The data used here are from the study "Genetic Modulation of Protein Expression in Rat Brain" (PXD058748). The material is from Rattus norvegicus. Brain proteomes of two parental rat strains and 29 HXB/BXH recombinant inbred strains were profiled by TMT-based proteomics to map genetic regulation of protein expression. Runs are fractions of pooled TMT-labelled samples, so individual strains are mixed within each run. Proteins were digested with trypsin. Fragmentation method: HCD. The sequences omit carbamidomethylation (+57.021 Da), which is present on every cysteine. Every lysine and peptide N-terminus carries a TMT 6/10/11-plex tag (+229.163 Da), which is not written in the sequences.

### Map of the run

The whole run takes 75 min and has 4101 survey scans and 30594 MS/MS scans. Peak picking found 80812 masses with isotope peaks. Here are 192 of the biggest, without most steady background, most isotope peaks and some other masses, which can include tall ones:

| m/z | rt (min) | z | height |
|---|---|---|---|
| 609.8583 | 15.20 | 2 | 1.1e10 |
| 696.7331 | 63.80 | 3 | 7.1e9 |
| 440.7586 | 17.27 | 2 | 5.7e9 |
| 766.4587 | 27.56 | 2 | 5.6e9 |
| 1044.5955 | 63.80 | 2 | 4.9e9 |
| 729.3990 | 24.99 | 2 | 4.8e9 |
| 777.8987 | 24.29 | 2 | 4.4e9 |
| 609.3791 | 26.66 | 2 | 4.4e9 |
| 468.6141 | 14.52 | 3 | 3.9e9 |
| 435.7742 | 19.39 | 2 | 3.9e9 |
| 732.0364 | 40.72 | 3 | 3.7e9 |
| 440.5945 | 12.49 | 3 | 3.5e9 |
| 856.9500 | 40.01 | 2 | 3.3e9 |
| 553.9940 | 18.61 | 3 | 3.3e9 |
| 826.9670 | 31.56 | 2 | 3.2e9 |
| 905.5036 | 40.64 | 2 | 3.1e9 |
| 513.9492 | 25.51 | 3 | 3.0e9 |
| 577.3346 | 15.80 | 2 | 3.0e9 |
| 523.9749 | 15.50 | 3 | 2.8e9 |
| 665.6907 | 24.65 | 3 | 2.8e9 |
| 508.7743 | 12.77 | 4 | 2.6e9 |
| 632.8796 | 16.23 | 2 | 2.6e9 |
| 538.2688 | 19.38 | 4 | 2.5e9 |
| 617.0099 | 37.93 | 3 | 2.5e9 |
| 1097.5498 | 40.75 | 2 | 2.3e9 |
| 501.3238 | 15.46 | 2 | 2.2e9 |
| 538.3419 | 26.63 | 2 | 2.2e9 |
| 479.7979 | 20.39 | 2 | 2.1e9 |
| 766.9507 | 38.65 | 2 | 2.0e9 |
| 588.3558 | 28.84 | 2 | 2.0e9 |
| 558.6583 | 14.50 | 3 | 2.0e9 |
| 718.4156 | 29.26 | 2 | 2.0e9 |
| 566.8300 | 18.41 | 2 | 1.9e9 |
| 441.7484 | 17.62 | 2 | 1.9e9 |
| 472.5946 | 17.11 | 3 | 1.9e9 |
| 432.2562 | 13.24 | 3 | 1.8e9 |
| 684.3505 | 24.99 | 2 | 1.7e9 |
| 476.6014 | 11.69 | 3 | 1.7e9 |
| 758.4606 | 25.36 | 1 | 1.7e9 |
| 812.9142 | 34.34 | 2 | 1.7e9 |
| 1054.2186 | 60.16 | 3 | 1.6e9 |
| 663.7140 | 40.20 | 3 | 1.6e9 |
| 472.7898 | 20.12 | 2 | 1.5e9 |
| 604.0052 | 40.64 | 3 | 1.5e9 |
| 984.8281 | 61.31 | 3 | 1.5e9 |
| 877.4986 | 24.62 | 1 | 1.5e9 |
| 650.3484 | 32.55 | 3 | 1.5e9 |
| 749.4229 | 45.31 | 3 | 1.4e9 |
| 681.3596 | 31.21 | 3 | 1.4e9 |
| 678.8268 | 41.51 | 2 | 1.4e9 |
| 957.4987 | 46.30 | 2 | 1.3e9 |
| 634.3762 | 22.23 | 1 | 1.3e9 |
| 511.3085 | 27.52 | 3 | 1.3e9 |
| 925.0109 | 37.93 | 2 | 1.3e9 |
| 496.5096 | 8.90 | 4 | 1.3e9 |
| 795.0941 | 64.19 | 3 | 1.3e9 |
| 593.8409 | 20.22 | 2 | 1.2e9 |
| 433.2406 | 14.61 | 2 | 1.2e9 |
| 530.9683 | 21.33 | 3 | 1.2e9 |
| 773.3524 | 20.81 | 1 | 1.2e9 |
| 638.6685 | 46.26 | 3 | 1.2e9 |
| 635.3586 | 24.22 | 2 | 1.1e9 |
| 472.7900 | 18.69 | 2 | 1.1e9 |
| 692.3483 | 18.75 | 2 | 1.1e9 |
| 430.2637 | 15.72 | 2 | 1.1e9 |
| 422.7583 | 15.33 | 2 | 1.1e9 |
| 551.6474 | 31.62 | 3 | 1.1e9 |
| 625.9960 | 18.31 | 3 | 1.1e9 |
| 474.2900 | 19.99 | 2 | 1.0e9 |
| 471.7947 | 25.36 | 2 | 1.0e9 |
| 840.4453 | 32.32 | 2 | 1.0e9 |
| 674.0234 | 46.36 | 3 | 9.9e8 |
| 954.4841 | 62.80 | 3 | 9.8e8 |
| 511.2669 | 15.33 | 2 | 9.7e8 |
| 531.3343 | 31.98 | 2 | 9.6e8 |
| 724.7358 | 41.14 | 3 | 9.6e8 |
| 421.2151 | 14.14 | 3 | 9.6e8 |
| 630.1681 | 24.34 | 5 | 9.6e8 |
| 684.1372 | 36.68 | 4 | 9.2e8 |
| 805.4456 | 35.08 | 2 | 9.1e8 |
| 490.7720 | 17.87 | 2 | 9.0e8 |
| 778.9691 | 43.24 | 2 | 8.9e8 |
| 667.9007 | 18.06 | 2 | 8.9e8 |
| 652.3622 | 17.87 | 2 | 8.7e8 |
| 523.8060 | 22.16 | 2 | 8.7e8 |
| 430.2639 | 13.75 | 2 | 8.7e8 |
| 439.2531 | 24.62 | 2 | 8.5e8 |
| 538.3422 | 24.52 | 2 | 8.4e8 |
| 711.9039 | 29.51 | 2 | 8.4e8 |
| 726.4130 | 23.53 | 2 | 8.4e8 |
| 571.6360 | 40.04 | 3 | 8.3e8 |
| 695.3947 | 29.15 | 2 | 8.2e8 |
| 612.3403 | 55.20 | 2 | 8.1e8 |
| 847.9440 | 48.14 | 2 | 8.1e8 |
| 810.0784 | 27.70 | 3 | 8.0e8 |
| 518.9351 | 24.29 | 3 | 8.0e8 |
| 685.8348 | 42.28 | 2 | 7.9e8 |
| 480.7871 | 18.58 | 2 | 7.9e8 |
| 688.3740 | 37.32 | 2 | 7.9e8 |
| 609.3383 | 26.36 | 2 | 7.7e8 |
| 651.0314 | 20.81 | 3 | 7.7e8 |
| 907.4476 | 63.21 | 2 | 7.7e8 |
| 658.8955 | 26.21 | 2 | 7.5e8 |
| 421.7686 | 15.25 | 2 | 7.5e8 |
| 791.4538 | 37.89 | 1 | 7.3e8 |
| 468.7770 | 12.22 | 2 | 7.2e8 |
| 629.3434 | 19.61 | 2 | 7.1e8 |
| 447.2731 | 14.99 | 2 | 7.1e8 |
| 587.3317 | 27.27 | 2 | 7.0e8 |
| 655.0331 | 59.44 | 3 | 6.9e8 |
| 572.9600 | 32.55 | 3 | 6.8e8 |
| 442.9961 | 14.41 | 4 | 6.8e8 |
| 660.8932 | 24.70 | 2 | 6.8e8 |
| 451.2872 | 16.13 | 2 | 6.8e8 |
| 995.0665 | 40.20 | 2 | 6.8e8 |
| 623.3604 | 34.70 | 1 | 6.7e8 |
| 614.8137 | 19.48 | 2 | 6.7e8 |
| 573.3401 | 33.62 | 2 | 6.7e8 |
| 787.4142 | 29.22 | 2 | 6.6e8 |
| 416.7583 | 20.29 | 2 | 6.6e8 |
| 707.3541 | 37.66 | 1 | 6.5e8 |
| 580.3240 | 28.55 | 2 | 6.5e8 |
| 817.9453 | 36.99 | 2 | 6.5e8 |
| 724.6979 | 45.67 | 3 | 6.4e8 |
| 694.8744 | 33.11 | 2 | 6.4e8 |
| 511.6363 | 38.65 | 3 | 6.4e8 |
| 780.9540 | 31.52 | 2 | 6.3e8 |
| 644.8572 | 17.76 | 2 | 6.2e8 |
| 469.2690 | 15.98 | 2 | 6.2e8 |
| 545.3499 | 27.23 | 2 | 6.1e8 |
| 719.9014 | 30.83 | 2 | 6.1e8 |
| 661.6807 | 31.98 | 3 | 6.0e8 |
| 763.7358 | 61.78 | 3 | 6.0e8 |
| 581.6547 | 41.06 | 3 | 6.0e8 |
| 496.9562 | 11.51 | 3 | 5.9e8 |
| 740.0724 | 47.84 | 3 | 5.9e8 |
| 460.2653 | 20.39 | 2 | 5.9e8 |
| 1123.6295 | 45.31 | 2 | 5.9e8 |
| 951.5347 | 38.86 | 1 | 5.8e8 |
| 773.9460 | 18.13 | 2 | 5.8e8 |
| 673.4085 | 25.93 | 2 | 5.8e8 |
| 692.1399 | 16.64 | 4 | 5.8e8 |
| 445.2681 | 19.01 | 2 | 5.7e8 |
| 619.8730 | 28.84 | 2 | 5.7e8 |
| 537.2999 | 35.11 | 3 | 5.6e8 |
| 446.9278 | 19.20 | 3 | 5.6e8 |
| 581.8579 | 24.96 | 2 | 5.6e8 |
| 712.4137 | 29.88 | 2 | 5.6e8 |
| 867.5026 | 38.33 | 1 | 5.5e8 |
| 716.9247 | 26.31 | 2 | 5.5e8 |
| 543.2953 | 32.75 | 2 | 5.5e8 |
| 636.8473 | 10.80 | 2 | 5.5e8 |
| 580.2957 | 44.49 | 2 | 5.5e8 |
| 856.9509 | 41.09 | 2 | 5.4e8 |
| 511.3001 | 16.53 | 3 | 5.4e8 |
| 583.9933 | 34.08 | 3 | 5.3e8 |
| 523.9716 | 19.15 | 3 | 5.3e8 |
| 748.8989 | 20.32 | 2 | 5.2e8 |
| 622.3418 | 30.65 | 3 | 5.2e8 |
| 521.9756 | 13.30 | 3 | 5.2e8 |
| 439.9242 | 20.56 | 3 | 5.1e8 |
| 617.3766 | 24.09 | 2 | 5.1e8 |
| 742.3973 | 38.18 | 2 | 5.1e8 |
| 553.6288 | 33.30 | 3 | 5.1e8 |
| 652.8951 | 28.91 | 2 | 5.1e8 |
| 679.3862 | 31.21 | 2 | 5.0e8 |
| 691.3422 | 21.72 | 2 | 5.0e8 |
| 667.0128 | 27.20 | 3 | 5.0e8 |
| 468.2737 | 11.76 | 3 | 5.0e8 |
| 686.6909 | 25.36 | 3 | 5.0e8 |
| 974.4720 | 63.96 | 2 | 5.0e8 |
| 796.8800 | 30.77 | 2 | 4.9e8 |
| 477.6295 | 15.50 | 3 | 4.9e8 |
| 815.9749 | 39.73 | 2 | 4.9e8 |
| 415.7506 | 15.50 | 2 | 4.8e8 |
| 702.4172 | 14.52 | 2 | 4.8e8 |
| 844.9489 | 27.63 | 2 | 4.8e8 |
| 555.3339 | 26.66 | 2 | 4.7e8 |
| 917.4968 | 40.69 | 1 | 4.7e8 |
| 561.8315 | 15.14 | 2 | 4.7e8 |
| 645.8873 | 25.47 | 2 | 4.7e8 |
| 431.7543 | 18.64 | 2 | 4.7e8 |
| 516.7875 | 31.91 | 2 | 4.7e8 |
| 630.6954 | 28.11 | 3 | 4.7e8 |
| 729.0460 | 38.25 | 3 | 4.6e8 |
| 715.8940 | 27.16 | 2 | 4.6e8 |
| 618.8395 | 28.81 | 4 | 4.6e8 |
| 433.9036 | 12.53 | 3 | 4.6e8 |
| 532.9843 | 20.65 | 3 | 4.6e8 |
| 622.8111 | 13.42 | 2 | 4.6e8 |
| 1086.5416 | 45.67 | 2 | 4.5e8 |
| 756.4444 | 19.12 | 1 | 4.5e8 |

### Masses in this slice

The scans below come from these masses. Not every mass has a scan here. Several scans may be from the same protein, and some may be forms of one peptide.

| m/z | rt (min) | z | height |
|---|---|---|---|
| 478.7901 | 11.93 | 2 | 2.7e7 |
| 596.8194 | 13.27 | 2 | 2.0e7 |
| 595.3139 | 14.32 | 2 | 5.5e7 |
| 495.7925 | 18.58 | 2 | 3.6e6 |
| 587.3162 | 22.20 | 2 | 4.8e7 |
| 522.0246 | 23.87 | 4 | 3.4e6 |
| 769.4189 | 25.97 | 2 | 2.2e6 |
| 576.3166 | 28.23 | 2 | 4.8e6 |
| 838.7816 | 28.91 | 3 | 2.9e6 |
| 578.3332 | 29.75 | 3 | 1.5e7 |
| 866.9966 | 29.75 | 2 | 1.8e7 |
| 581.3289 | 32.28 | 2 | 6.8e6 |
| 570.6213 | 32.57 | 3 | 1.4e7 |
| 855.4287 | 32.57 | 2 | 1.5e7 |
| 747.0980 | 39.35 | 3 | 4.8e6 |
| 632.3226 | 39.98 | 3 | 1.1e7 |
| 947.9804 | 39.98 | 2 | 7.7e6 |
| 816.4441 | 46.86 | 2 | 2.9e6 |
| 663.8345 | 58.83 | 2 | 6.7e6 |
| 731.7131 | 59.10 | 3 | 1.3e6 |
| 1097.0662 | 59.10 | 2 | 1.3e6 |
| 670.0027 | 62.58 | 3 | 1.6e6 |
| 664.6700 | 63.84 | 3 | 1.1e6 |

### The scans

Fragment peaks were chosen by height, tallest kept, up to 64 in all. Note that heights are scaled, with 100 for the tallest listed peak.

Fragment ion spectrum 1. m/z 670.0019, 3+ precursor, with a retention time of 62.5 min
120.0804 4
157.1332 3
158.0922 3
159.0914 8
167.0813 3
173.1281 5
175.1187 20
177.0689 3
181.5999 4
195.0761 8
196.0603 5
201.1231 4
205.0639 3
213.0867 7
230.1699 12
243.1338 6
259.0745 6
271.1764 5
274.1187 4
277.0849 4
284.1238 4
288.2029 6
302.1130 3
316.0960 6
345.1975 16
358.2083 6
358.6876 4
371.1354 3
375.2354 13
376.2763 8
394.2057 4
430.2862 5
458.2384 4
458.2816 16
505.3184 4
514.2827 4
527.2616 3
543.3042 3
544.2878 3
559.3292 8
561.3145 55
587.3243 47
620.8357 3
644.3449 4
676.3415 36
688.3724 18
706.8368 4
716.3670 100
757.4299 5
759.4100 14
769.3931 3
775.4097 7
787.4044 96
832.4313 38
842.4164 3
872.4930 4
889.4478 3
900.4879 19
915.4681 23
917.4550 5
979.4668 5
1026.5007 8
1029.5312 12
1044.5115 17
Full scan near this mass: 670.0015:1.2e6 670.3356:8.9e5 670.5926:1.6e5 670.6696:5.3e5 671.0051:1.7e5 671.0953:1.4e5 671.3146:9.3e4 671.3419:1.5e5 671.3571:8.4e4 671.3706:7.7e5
Plausible peptides:
* DLEEALEM[Oxidation]GVDWSLR, 0.99
Protein: RNA-splicing ligase RtcB homolog (Rtcb, Q6AYT3)
What each peak is: 158.09 [y1-NH3], 159.09 [imm(W)], 173.13 [SL-CO internal], 175.12 [y1], 177.07 [M[Oxidation]G-CO internal], 201.12 [SL internal], 205.06 [M[Oxidation]G internal], 230.17 [cleaved tag], 243.13 [LE internal], 259.07 [EM[Oxidation]-H2O internal], 271.18 [y2-NH3], 274.12 [WS internal], 277.08 [EM[Oxidation] internal], 288.20 [y2], 302.11 [DW internal], 345.20 [b1], 358.21 [y3-NH3], 375.24 [y3], 430.29 [a2], 458.28 [b2], 543.30 [y4-H2O], 544.29 [y4-NH3], 559.33 [a3], 561.31 [y4], 587.32 [b3], 676.34 [y5], 688.37 [a4], 716.37 [b4], 759.41 [a5], 769.39 [b5-H2O], 775.41 [y6], 787.40 [b5], 832.43 [y7], 872.49 [a6], 900.49 [b6], 915.47 [y8-CH4SO], 979.47 [y8], 1029.53 [b7], 1044.51 [y9-CH4SO]

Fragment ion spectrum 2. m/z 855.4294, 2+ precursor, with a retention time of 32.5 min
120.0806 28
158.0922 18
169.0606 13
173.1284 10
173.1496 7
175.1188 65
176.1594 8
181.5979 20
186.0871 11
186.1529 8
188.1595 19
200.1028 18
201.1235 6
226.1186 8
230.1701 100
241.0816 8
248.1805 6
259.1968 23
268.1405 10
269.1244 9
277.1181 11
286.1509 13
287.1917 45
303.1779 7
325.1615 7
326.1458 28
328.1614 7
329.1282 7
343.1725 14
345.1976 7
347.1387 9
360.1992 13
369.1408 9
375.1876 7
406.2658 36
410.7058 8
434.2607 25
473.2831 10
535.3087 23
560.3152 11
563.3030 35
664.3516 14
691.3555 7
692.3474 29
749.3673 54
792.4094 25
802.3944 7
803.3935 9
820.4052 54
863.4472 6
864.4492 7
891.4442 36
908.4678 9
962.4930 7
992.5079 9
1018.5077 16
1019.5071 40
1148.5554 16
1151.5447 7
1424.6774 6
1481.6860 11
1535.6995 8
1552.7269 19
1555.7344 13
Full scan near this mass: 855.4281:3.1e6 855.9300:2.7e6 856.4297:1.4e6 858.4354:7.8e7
Plausible peptides:
* GFEEGAAQMSLGQR, 0.99
Protein: Peptidyl-prolyl cis-trans isomerase FKBP1B (Fkbp1b, P97534)
What each peak is: 120.08 [imm(F)], 158.09 [y1-NH3], 173.13 [SL-CO internal], 175.12 [y1], 186.09 [GQ internal], 200.10 [AQ internal], 201.12 [SL internal], 230.17 [cleaved tag], 259.20 [a1], 277.12 [FE internal], 286.15 [y2-NH3], 287.19 [b1], 303.18 [y2], 328.16 [GAAQ internal], 329.13 [QMS-H2O internal], 343.17 [y3-NH3], 347.14 [QMS internal], 360.20 [y3], 406.27 [a2], 434.26 [b2], 473.28 [y4], 535.31 [a3], 560.32 [y5], 563.30 [b3], 664.35 [a4], 691.36 [y6], 692.35 [b4], 749.37 [b5], 792.41 [a6], 802.39 [b6-H2O], 820.41 [b6], 863.45 [a7], 891.44 [b7], 1018.51 [y10], 1019.51 [b8]

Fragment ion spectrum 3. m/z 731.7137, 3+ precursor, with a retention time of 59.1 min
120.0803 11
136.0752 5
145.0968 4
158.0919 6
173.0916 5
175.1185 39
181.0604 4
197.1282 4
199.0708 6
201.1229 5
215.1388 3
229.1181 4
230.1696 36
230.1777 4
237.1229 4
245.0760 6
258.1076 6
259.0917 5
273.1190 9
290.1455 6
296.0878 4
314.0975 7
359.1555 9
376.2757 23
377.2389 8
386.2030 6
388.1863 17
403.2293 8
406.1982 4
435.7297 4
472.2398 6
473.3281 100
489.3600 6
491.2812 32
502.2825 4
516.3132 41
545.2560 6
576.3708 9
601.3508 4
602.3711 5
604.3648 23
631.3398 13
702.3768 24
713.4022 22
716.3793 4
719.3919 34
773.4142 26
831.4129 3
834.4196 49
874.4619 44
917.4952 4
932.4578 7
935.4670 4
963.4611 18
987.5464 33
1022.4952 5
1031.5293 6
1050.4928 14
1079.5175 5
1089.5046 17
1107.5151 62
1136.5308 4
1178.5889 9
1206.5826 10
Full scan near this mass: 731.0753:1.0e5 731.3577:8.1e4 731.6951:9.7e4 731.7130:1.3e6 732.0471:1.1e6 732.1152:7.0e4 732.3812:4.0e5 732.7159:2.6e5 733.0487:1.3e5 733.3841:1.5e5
Plausible peptides:
* FNIDDESGVITAADILDR, 0.99
Protein: Protocadherin Fat 3 (Fat3, Q8R508)
What each peak is: 120.08 [imm(F)], 145.10 [TA-CO internal], 158.09 [y1-NH3], 173.09 [TA internal], 175.12 [y1], 197.13 [IT-H2O internal], 201.12 [ID-CO internal], 215.14 [IT internal], 229.12 [ID internal], 230.17 [cleaved tag], 245.08 [DE internal], 258.11 [AAD internal], 273.12 [y2-NH3], 290.15 [y2], 359.16 [TAAD internal], 377.24 [b1], 386.20 [y3-NH3], 403.23 [y3], 491.28 [b2], 516.31 [y4], 576.37 [a3], 604.36 [b3], 631.34 [y5], 702.38 [y6], 719.39 [b4], 773.41 [y7], 834.42 [b5], 874.46 [y8], 935.47 [a6], 963.46 [b6], 987.55 [y9], 1050.49 [b7], 1089.50 [b8-H2O], 1107.52 [b8], 1178.59 [a9], 1206.58 [b9]
Probably mixed in: GTGGVDTAAVGGVFDVSNADR/3 at m/z 732.04, with 502.28 [b4], 601.35 [b5], 716.38 [b6], 1022.50 [y9], 1079.52 [y10], 1136.53 [y11]

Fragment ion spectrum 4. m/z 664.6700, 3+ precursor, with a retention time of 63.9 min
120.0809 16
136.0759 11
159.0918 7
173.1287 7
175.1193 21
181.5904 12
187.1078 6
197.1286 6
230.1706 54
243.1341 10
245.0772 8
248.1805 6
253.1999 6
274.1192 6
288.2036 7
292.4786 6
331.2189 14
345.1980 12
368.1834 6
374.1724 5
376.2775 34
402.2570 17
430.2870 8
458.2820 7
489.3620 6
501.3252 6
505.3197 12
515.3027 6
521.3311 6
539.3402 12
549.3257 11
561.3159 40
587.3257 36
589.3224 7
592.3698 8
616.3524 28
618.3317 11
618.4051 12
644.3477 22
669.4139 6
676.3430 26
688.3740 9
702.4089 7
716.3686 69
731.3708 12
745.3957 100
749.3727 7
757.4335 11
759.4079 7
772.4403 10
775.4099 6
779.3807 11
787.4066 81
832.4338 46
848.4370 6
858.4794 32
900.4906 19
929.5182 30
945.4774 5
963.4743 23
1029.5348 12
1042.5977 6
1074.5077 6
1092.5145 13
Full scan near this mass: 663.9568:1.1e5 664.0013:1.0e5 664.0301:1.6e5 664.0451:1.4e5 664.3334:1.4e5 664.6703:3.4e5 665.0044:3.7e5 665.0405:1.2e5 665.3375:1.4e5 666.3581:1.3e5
Against scan 1, this peptide measures about 16.00 Da lighter. Recurring here: that scan's b6, b7, y1, y2, y4, y5, y6 and y7. Moved by the same mass: scan 1's y8 to 963.47.
Plausible peptides:
* DLEEALEMGVDWSLR, 0.99
Protein: RNA-splicing ligase RtcB homolog (Rtcb, Q6AYT3)
What each peak is: 159.09 [imm(W)], 175.12 [y1], 230.17 [cleaved tag], 243.13 [LE internal], 274.12 [WS internal], 288.20 [y2], 345.20 [b1], 374.17 [LEM internal], 430.29 [a2], 458.28 [b2], 561.32 [y4], 587.33 [b3], 676.34 [y5], 688.37 [a4], 716.37 [b4], 759.41 [a5], 775.41 [y6], 787.41 [b5], 832.43 [y7], 900.49 [b6], 963.47 [y8], 1029.53 [b7], 1074.51 [y9-H2O], 1092.51 [y9]

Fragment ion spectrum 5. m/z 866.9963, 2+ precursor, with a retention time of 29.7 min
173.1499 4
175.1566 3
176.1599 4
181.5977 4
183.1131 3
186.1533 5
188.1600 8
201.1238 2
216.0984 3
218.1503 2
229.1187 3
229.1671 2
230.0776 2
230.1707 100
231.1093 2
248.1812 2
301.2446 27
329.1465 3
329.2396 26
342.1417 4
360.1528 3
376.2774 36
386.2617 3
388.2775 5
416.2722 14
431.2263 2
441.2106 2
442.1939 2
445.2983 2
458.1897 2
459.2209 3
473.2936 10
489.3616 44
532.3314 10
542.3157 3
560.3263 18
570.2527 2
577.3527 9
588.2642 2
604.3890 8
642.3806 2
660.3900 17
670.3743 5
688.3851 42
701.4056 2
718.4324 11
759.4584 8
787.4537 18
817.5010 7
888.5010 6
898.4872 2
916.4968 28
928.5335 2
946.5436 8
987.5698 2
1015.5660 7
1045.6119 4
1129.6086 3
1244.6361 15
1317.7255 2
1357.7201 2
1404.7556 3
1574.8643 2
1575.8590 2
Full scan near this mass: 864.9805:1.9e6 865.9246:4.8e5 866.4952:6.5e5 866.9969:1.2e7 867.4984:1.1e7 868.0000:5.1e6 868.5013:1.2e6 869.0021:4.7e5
Plausible peptides:
* VSGSQVEVNDIK, 0.99
Protein: SLIT-ROBO Rho GTPase-activating protein 1 (Srgap1, F1M287)
What each peak is: 201.12 [VE-CO internal], 216.10 [SQ internal], 229.12 [VE internal], 230.08 [ND internal], 230.17 [cleaved tag], 301.24 [a1], 329.15 [VND internal], 329.24 [b1], 360.15 [SGSQ internal], 376.28 [y1], 388.28 [a2], 416.27 [b2], 445.30 [a3], 458.19 [EVND internal], 473.29 [b3], 489.36 [y2], 532.33 [a4], 542.32 [b4-H2O], 560.33 [b4], 604.39 [y3], 660.39 [a5], 670.37 [b5-H2O], 688.39 [b5], 701.41 [y4-NH3], 718.43 [y4], 759.46 [a6], 787.45 [b6], 817.50 [y5], 888.50 [a7], 898.49 [b7-H2O], 916.50 [b7], 928.53 [y6-H2O], 946.54 [y6], 987.57 [a8], 1015.57 [b8], 1045.61 [y7], 1129.61 [b9], 1244.64 [b10], 1317.73 [y10], 1357.72 [b11], 1404.76 [y11]

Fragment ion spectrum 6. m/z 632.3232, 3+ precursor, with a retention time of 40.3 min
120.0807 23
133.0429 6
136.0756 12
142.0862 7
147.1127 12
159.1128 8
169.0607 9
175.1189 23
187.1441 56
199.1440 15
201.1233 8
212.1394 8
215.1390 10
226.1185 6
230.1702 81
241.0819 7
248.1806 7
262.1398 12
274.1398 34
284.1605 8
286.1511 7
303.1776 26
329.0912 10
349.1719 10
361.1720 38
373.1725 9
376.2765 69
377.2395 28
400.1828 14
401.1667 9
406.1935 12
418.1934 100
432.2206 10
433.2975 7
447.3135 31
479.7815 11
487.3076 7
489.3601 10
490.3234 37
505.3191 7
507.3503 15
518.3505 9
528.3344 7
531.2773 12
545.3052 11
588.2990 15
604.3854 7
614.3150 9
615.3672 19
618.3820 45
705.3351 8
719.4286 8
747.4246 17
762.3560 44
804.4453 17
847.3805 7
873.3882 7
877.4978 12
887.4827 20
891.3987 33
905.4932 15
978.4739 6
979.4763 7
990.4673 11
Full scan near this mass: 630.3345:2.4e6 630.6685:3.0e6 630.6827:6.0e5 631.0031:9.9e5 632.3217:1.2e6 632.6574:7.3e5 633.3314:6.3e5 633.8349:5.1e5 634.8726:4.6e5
Plausible peptides:
* FLQEGTVEGCLEQR, 0.99
Protein: C2 domain-containing protein 5 (C2cd5, A0A0G2K543)
What each peak is: 120.08 [imm(F)], 133.04 [imm(C(cam))], 175.12 [y1], 230.17 [cleaved tag], 286.15 [y2-NH3], 303.18 [y2], 373.17 [y6-NH3^2], 377.24 [b1], 432.22 [y3], 490.32 [b2], 545.31 [y4], 618.38 [b3], 705.34 [y5], 719.43 [a4], 747.42 [b4], 762.36 [y6], 804.45 [b5], 873.39 [y7-H2O], 877.50 [a6], 887.48 [b6-H2O], 891.40 [y7], 905.49 [b6], 990.47 [y8]

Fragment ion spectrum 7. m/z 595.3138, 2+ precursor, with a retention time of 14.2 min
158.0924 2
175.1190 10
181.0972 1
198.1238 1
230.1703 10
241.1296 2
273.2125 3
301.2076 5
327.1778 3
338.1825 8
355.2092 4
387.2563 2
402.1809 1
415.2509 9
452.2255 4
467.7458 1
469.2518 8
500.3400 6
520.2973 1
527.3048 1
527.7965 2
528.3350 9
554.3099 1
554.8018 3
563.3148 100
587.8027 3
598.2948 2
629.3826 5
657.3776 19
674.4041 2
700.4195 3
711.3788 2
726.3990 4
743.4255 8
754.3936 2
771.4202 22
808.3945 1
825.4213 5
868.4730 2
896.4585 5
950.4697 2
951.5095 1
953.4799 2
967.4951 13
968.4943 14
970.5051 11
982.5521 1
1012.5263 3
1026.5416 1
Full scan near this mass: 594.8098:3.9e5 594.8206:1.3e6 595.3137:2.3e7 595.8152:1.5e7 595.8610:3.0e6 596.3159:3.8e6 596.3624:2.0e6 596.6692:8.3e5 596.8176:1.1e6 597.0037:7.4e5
Plausible peptides:
* ANLENPM[Oxidation]R, 0.99
Protein: Ac1164 (Pdhx, Q7TQ85)
What each peak is: 158.09 [y1-NH3], 175.12 [y1], 230.17 [cleaved tag], 273.21 [a1], 301.21 [b1], 355.21 [y3-CH4SO], 387.26 [a2], 402.18 [y3-NH3], 415.25 [b2], 469.25 [y4-CH4SO], 500.34 [a3], 528.34 [b3], 563.31 [prec-CH4SO^2], 598.29 [y5-CH4SO], 629.38 [a4], 657.38 [b4], 711.38 [y6-CH4SO], 743.43 [a5], 754.39 [b5-NH3], 771.42 [b5], 825.42 [y7-CH4SO], 868.47 [b6], 951.51 [b7-CH4SO]

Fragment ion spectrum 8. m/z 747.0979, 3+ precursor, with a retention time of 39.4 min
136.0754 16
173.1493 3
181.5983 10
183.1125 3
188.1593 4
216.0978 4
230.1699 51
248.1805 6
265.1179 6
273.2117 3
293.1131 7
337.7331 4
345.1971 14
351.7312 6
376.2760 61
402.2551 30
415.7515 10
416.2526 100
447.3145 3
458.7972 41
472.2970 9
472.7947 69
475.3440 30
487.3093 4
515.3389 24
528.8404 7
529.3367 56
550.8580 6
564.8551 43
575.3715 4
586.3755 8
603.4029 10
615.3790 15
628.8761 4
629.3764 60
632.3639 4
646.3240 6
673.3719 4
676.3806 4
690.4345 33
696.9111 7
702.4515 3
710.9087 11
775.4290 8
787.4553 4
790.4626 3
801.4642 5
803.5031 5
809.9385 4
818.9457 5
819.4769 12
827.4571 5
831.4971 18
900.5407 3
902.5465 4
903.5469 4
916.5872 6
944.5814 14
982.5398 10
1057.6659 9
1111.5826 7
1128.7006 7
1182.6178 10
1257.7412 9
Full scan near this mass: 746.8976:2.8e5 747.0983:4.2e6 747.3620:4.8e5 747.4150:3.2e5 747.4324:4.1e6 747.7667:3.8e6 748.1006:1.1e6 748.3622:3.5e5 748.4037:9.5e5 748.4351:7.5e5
Plausible peptides:
* DKEIIAEYESQVK, 0.99
Protein: SLIT-ROBO Rho GTPase-activating protein 1 (Srgap1, F1M287)
What each peak is: 136.08 [imm(Y)], 216.10 [SQ internal], 230.17 [cleaved tag], 265.12 [EY-CO internal], 293.11 [EY internal], 345.20 [b1], 351.73 [b2^2], 376.28 [y1], 416.25 [b3^2], 472.79 [b4^2], 475.34 [y2], 487.31 [KE internal], 529.34 [b5^2], 564.86 [b6^2], 586.38 [y3-NH3], 603.40 [y3], 629.38 [b7^2], 632.36 [y12^3], 690.43 [y4], 702.45 [b2], 710.91 [b8^2], 775.43 [b9^2], 801.46 [y5-H2O], 803.50 [a3], 809.94 [b10-H2O^2], 818.95 [b10^2], 819.48 [y5], 831.50 [b3], 916.59 [a4], 944.58 [b4], 982.54 [y6], 1057.67 [b5], 1111.58 [y7], 1128.70 [b6], 1182.62 [y8], 1257.74 [b7]

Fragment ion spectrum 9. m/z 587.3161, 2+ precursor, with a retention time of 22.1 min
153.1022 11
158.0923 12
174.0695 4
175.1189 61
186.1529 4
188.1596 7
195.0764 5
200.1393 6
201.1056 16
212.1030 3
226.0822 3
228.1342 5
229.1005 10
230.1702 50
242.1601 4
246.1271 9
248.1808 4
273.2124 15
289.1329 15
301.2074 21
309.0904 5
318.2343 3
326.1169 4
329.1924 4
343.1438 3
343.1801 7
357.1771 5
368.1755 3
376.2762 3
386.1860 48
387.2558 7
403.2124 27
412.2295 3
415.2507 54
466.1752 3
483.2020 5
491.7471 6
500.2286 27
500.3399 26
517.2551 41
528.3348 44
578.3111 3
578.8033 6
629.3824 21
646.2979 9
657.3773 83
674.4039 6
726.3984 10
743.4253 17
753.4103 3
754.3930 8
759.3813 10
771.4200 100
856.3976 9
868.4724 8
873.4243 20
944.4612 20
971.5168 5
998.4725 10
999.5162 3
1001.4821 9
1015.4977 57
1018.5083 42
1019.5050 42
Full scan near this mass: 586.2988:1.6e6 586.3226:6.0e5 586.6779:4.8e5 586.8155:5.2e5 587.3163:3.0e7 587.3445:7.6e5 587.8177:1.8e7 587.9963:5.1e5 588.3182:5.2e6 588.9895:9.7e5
Compared with scan 7, the neutral mass is about 16.00 Da lighter. Recurring here: that scan's b1, b2, b3, b4, b5, b6 and y1.
Plausible peptides:
* ANLENPMR, 0.99
Protein: Ac1164 (Pdhx, Q7TQ85)
What each peak is: 158.09 [y1-NH3], 175.12 [y1], 200.14 [NL-CO internal], 201.11 [PM-CO internal], 212.10 [NP internal], 228.13 [NL internal], 229.10 [PM internal], 230.17 [cleaved tag], 273.21 [a1], 289.13 [y2-NH3], 301.21 [b1], 343.14 [NPM internal], 357.18 [NLE internal], 386.19 [y3-NH3], 387.26 [a2], 403.21 [y3], 415.25 [b2], 500.23 [y4-NH3], 500.34 [a3], 517.26 [y4], 528.33 [b3], 578.31 [prec-H2O^2], 578.80 [prec-NH3^2], 629.38 [a4], 646.30 [y5], 657.38 [b4], 743.43 [a5], 753.41 [b5-H2O], 754.39 [b5-NH3], 759.38 [y6], 771.42 [b5], 856.40 [y7-NH3], 868.47 [b6], 873.42 [y7], 971.52 [a7], 999.52 [b7]

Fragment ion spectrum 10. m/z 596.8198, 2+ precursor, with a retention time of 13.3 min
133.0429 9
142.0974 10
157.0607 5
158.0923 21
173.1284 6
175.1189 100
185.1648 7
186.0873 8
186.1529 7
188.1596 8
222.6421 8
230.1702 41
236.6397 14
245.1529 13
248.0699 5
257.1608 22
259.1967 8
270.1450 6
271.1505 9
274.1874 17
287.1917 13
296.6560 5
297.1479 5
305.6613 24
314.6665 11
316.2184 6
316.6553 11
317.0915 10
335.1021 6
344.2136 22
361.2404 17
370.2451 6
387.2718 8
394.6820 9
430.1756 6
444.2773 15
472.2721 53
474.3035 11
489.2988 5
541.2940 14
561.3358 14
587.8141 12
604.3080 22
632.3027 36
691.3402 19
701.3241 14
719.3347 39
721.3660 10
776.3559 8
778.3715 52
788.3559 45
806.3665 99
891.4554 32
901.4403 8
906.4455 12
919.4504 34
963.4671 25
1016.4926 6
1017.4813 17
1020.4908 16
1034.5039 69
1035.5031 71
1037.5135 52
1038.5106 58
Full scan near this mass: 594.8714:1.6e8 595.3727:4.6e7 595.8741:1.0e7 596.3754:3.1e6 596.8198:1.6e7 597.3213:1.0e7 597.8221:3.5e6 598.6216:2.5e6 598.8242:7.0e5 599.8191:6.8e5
Plausible peptides:
* GGQCSSLVR, 0.99
Protein: Rho guanine nucleotide exchange factor 11 (Arhgef11, Q9ES67)
What each peak is: 133.04 [imm(C(cam))], 158.09 [y1-NH3], 175.12 [y1], 186.09 [GQ internal], 230.17 [cleaved tag], 248.07 [CS internal], 257.16 [y2-NH3], 259.20 [a1], 274.19 [y2], 287.19 [b1], 316.22 [a2], 317.09 [CSS-H2O internal], 335.10 [CSS internal], 344.21 [b2], 370.25 [y3-NH3], 387.27 [y3], 444.28 [a3], 472.27 [b3], 474.30 [y4], 561.34 [y5], 587.81 [prec-H2O^2], 604.31 [a4], 632.30 [b4], 691.34 [a5], 701.32 [b5-H2O], 719.33 [b5], 721.37 [y6], 778.37 [a6], 788.36 [b6-H2O], 806.37 [b6], 891.46 [a7], 901.44 [b7-H2O], 906.45 [y8], 919.45 [b7]

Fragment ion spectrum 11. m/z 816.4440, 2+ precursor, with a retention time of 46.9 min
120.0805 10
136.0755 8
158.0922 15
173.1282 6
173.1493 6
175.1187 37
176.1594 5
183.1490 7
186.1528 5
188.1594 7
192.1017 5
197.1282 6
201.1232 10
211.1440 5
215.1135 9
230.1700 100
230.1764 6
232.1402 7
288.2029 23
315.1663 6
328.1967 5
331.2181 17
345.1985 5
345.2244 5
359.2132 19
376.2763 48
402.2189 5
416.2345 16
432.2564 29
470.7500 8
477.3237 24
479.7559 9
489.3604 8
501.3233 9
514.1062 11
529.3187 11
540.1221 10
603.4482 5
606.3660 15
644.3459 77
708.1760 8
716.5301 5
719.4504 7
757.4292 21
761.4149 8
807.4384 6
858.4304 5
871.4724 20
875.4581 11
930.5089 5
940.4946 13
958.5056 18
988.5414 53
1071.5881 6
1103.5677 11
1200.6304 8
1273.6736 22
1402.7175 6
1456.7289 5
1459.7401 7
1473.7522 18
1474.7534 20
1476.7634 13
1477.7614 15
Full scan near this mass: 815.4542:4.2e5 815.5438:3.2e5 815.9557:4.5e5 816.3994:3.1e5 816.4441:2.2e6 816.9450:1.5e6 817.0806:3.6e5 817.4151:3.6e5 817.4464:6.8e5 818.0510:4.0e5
Plausible peptides:
* EGLDINSLESLGR, 0.99
Protein: Calsyntenin-2 (Clstn2, Q8VDA1)
What each peak is: 158.09 [y1-NH3], 173.13 [SL-CO internal], 175.12 [y1], 201.12 [SL internal], 215.11 [y2-NH3], 230.17 [cleaved tag], 232.14 [y2], 315.17 [INS internal], 328.20 [y3-NH3], 331.22 [a1], 345.22 [y3], 359.21 [b1], 416.23 [b2], 432.26 [y4], 501.32 [a3], 529.32 [b3], 644.35 [b4], 757.43 [b5], 761.41 [y7], 807.44 [prec-H2O^2], 858.43 [y8-NH3], 871.47 [b6], 875.46 [y8], 930.51 [a7], 940.49 [b7-H2O], 958.51 [b7], 988.54 [y9], 1071.59 [b8], 1103.57 [y10], 1200.63 [b9], 1273.67 [y12]

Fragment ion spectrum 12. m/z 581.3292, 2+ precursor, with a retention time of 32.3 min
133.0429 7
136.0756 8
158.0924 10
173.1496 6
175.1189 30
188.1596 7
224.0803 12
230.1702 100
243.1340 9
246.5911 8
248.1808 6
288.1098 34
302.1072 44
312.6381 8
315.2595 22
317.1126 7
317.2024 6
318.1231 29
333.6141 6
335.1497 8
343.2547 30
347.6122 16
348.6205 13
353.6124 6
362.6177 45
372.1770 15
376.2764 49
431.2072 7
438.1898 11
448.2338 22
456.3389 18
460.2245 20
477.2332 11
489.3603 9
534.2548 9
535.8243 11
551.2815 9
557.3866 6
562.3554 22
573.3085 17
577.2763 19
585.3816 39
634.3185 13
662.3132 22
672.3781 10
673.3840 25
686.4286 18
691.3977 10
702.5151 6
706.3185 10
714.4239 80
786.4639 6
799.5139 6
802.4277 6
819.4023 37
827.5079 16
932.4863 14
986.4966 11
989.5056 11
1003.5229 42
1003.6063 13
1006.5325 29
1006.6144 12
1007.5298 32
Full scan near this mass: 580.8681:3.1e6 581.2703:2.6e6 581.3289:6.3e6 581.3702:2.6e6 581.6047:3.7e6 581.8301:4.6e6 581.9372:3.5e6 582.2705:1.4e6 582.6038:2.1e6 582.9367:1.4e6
Plausible peptides:
* IIEEICR, 0.99
Protein: E3 ubiquitin-protein ligase (Ubr3, D4A7F0)
What each peak is: 133.04 [imm(C(cam))], 158.09 [y1-NH3], 175.12 [y1], 230.17 [cleaved tag], 315.26 [a1], 318.12 [y2-NH3], 335.15 [y2], 343.25 [b1], 372.18 [IEE internal], 431.21 [y3-NH3], 448.23 [y3], 456.34 [b2], 557.39 [a3], 577.28 [y4], 585.38 [b3], 686.43 [a4], 706.32 [y5], 714.42 [b4], 799.51 [a5], 819.40 [y6], 827.51 [b5]

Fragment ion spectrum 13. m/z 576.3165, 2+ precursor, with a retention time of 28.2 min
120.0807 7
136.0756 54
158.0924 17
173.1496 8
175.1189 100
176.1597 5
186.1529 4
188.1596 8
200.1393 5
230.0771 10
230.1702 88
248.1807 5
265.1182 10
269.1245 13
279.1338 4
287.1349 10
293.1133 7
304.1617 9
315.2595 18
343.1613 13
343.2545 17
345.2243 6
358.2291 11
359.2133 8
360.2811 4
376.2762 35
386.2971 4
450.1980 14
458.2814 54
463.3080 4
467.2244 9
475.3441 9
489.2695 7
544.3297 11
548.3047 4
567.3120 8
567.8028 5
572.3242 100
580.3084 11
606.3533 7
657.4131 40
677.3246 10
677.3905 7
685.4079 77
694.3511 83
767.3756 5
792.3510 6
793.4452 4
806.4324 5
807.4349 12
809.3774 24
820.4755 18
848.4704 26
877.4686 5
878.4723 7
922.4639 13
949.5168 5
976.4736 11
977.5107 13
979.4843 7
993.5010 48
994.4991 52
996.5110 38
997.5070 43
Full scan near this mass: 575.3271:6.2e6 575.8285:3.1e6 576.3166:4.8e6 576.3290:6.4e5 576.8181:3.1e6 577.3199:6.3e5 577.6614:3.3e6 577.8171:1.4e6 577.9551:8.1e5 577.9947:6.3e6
Plausible peptides:
* IDNLYER, 0.99
Protein: SLIT-ROBO Rho GTPase-activating protein 1 (Srgap1, F1M287)
What each peak is: 136.08 [imm(Y)], 158.09 [y1-NH3], 175.12 [y1], 230.08 [DN internal], 230.17 [cleaved tag], 265.12 [YE-CO internal], 287.13 [y2-NH3], 293.11 [YE internal], 304.16 [y2], 315.26 [a1], 343.16 [DNL internal], 343.25 [b1], 450.20 [y3-NH3], 458.28 [b2], 467.22 [y3], 544.33 [a3], 567.31 [prec-H2O^2], 567.80 [prec-NH3^2], 572.32 [b3], 580.31 [y4], 657.41 [a4], 677.32 [y5-NH3], 685.41 [b4], 694.35 [y5], 792.35 [y6-NH3], 809.38 [y6], 820.48 [a5], 848.47 [b5], 949.52 [a6], 977.51 [b6]

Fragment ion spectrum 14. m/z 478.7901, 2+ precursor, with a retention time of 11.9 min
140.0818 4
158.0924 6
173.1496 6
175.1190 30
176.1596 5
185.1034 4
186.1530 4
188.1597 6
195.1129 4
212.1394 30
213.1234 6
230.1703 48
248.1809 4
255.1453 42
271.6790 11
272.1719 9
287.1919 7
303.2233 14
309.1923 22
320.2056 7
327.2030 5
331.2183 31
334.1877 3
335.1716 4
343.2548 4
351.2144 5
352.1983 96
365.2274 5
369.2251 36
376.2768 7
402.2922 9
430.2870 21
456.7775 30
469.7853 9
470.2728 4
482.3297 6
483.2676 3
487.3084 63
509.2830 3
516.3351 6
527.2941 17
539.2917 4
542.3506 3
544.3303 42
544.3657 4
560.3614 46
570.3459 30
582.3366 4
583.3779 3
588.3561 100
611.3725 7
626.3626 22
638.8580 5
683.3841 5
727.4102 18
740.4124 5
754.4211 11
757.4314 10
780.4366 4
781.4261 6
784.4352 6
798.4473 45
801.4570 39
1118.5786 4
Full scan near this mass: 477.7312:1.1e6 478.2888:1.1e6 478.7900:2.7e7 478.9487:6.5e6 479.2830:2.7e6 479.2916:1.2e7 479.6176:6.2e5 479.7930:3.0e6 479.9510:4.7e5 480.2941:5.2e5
Plausible peptides:
* TVGTPPR, 0.99
Protein: Ac1164 (Pdhx, Q7TQ85)
What each peak is: 158.09 [y1-NH3], 175.12 [y1], 195.11 [PP internal], 230.17 [cleaved tag], 255.15 [y2-NH3], 272.17 [y2], 303.22 [a1], 331.22 [b1], 351.21 [y3-H2O], 352.20 [y3-NH3], 369.23 [y3], 402.29 [a2], 430.29 [b2], 469.79 [prec-H2O^2], 470.27 [y4], 487.31 [b3], 509.28 [y5-H2O], 527.29 [y5], 560.36 [a4], 570.35 [b4-H2O], 588.36 [b4], 626.36 [y6]

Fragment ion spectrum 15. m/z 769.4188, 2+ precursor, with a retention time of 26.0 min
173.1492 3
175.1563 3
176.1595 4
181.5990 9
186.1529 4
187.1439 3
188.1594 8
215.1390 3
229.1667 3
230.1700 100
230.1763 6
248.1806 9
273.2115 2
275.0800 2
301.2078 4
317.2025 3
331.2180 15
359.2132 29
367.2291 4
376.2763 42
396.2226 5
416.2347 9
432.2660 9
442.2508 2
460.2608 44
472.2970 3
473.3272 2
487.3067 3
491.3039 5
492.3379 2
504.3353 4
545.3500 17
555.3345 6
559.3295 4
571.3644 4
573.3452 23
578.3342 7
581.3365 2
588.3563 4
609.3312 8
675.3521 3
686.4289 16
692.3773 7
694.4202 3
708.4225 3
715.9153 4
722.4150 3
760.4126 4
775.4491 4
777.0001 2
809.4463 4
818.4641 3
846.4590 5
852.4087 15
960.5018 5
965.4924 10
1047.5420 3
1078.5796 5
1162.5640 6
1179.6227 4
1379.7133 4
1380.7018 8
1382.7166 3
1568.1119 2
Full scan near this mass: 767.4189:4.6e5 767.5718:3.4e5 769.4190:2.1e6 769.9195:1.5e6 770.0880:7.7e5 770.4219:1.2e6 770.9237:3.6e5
Plausible peptides:
* ETILCNSDK, 0.99
Protein: Calsyntenin-2 (Clstn2, Q8VDA1)
What each peak is: 187.14 [TI-CO internal], 215.14 [TI internal], 230.17 [cleaved tag], 275.08 [CN internal], 331.22 [a1], 359.21 [b1], 376.28 [y1], 432.27 [a2], 442.25 [b2-H2O], 460.26 [b2], 491.30 [y2], 545.35 [a3], 555.33 [b3-H2O], 573.35 [b3], 578.33 [y3], 675.35 [y4-NH3], 686.43 [b4], 692.38 [y4], 760.41 [prec-H2O^2], 818.46 [a5], 846.46 [b5], 852.41 [y5], 960.50 [b6], 965.49 [y6], 1047.54 [b7], 1078.58 [y7], 1162.56 [b8], 1179.62 [y8]

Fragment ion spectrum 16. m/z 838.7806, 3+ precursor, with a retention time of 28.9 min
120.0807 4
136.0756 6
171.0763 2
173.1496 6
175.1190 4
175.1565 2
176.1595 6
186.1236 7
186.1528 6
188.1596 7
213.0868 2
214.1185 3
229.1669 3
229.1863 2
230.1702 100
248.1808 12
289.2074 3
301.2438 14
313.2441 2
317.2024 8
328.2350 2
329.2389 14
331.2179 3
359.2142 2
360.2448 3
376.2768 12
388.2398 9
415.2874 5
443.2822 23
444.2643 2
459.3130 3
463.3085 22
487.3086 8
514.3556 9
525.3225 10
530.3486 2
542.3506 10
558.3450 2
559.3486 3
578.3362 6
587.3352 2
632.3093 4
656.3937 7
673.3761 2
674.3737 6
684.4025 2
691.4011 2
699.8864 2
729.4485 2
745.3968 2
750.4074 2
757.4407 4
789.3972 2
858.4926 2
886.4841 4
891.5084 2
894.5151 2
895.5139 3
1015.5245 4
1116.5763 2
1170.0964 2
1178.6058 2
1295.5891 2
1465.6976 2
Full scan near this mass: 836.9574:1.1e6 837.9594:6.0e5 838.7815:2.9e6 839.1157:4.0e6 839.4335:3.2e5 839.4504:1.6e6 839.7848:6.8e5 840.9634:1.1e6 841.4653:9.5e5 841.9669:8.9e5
Plausible peptides:
* VNVNTEETFSDNKDSK, 0.99
Protein: Adenomatous polyposis coli protein (Apc, P70478)
What each peak is: 120.08 [imm(F)], 230.17 [cleaved tag], 301.24 [a1], 329.24 [b1], 376.28 [y1], 415.29 [a2], 443.28 [b2], 463.31 [y2], 514.36 [a3], 525.32 [y5^2], 542.35 [b3], 578.34 [y3], 587.34 [DNK internal], 656.39 [b4], 699.89 [y8^2], 729.45 [a5], 750.41 [y9^2], 757.44 [b5], 858.49 [a6], 886.48 [b6], 1015.52 [b7], 1116.58 [b8], 1465.70 [b11]

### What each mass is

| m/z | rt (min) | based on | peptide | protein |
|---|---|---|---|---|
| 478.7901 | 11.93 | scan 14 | TVGTPPR | Pdhx |
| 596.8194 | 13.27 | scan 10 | GGQCSSLVR | Arhgef11 |
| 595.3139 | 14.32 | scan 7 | ANLENPM[Oxidation]R | Pdhx |
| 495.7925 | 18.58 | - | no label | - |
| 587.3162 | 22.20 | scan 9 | ANLENPMR | Pdhx |
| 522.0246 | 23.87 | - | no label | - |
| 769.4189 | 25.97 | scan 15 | ETILCNSDK | Clstn2 |
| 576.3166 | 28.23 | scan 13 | IDNLYER | Srgap1 |
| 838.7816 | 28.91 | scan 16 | VNVNTEETFSDNKDSK | Apc |
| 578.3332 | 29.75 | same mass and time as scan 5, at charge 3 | VSGSQVEVNDIK | Srgap1 |
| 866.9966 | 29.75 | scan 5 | VSGSQVEVNDIK | Srgap1 |
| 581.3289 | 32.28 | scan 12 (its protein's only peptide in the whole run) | IIEEICR | Ubr3 (rests on one peptide) |
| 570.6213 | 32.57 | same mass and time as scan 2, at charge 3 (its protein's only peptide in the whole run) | GFEEGAAQMSLGQR | Fkbp1b (rests on one peptide) |
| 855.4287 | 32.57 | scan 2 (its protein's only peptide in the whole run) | GFEEGAAQMSLGQR | Fkbp1b (rests on one peptide) |
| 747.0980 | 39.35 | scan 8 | DKEIIAEYESQVK | Srgap1 |
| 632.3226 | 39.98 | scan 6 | FLQEGTVEGCLEQR | C2cd5 |
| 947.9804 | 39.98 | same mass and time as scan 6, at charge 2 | FLQEGTVEGCLEQR | C2cd5 |
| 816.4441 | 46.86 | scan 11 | EGLDINSLESLGR | Clstn2 |
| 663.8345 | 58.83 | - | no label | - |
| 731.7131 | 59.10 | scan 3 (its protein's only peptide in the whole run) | FNIDDESGVITAADILDR | Fat3 (rests on one peptide) |
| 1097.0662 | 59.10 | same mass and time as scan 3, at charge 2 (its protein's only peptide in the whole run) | FNIDDESGVITAADILDR | Fat3 (rests on one peptide) |
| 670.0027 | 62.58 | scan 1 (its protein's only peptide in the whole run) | DLEEALEM[Oxidation]GVDWSLR | Rtcb (rests on one peptide) |
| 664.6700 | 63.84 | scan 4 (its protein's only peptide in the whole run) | DLEEALEMGVDWSLR | Rtcb (rests on one peptide) |

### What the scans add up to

- Scans 5, 8 and 13: 3 peptides of SLIT-ROBO Rho GTPase-activating protein 1 (Srgap1, F1M287). These scans cover residues 10-22, 543-554 and 606-612 of its 1085 residues.
- Scans 7, 9 and 14: 2 peptides of Ac1164 (Pdhx, Q7TQ85). These scans cover residues 65-71 and 530-537 of its 539 residues.
- Scans 11 and 15: 2 peptides of Calsyntenin-2 (Clstn2, Q8VDA1). These scans cover residues 400-408 and 545-557 of its 965 residues.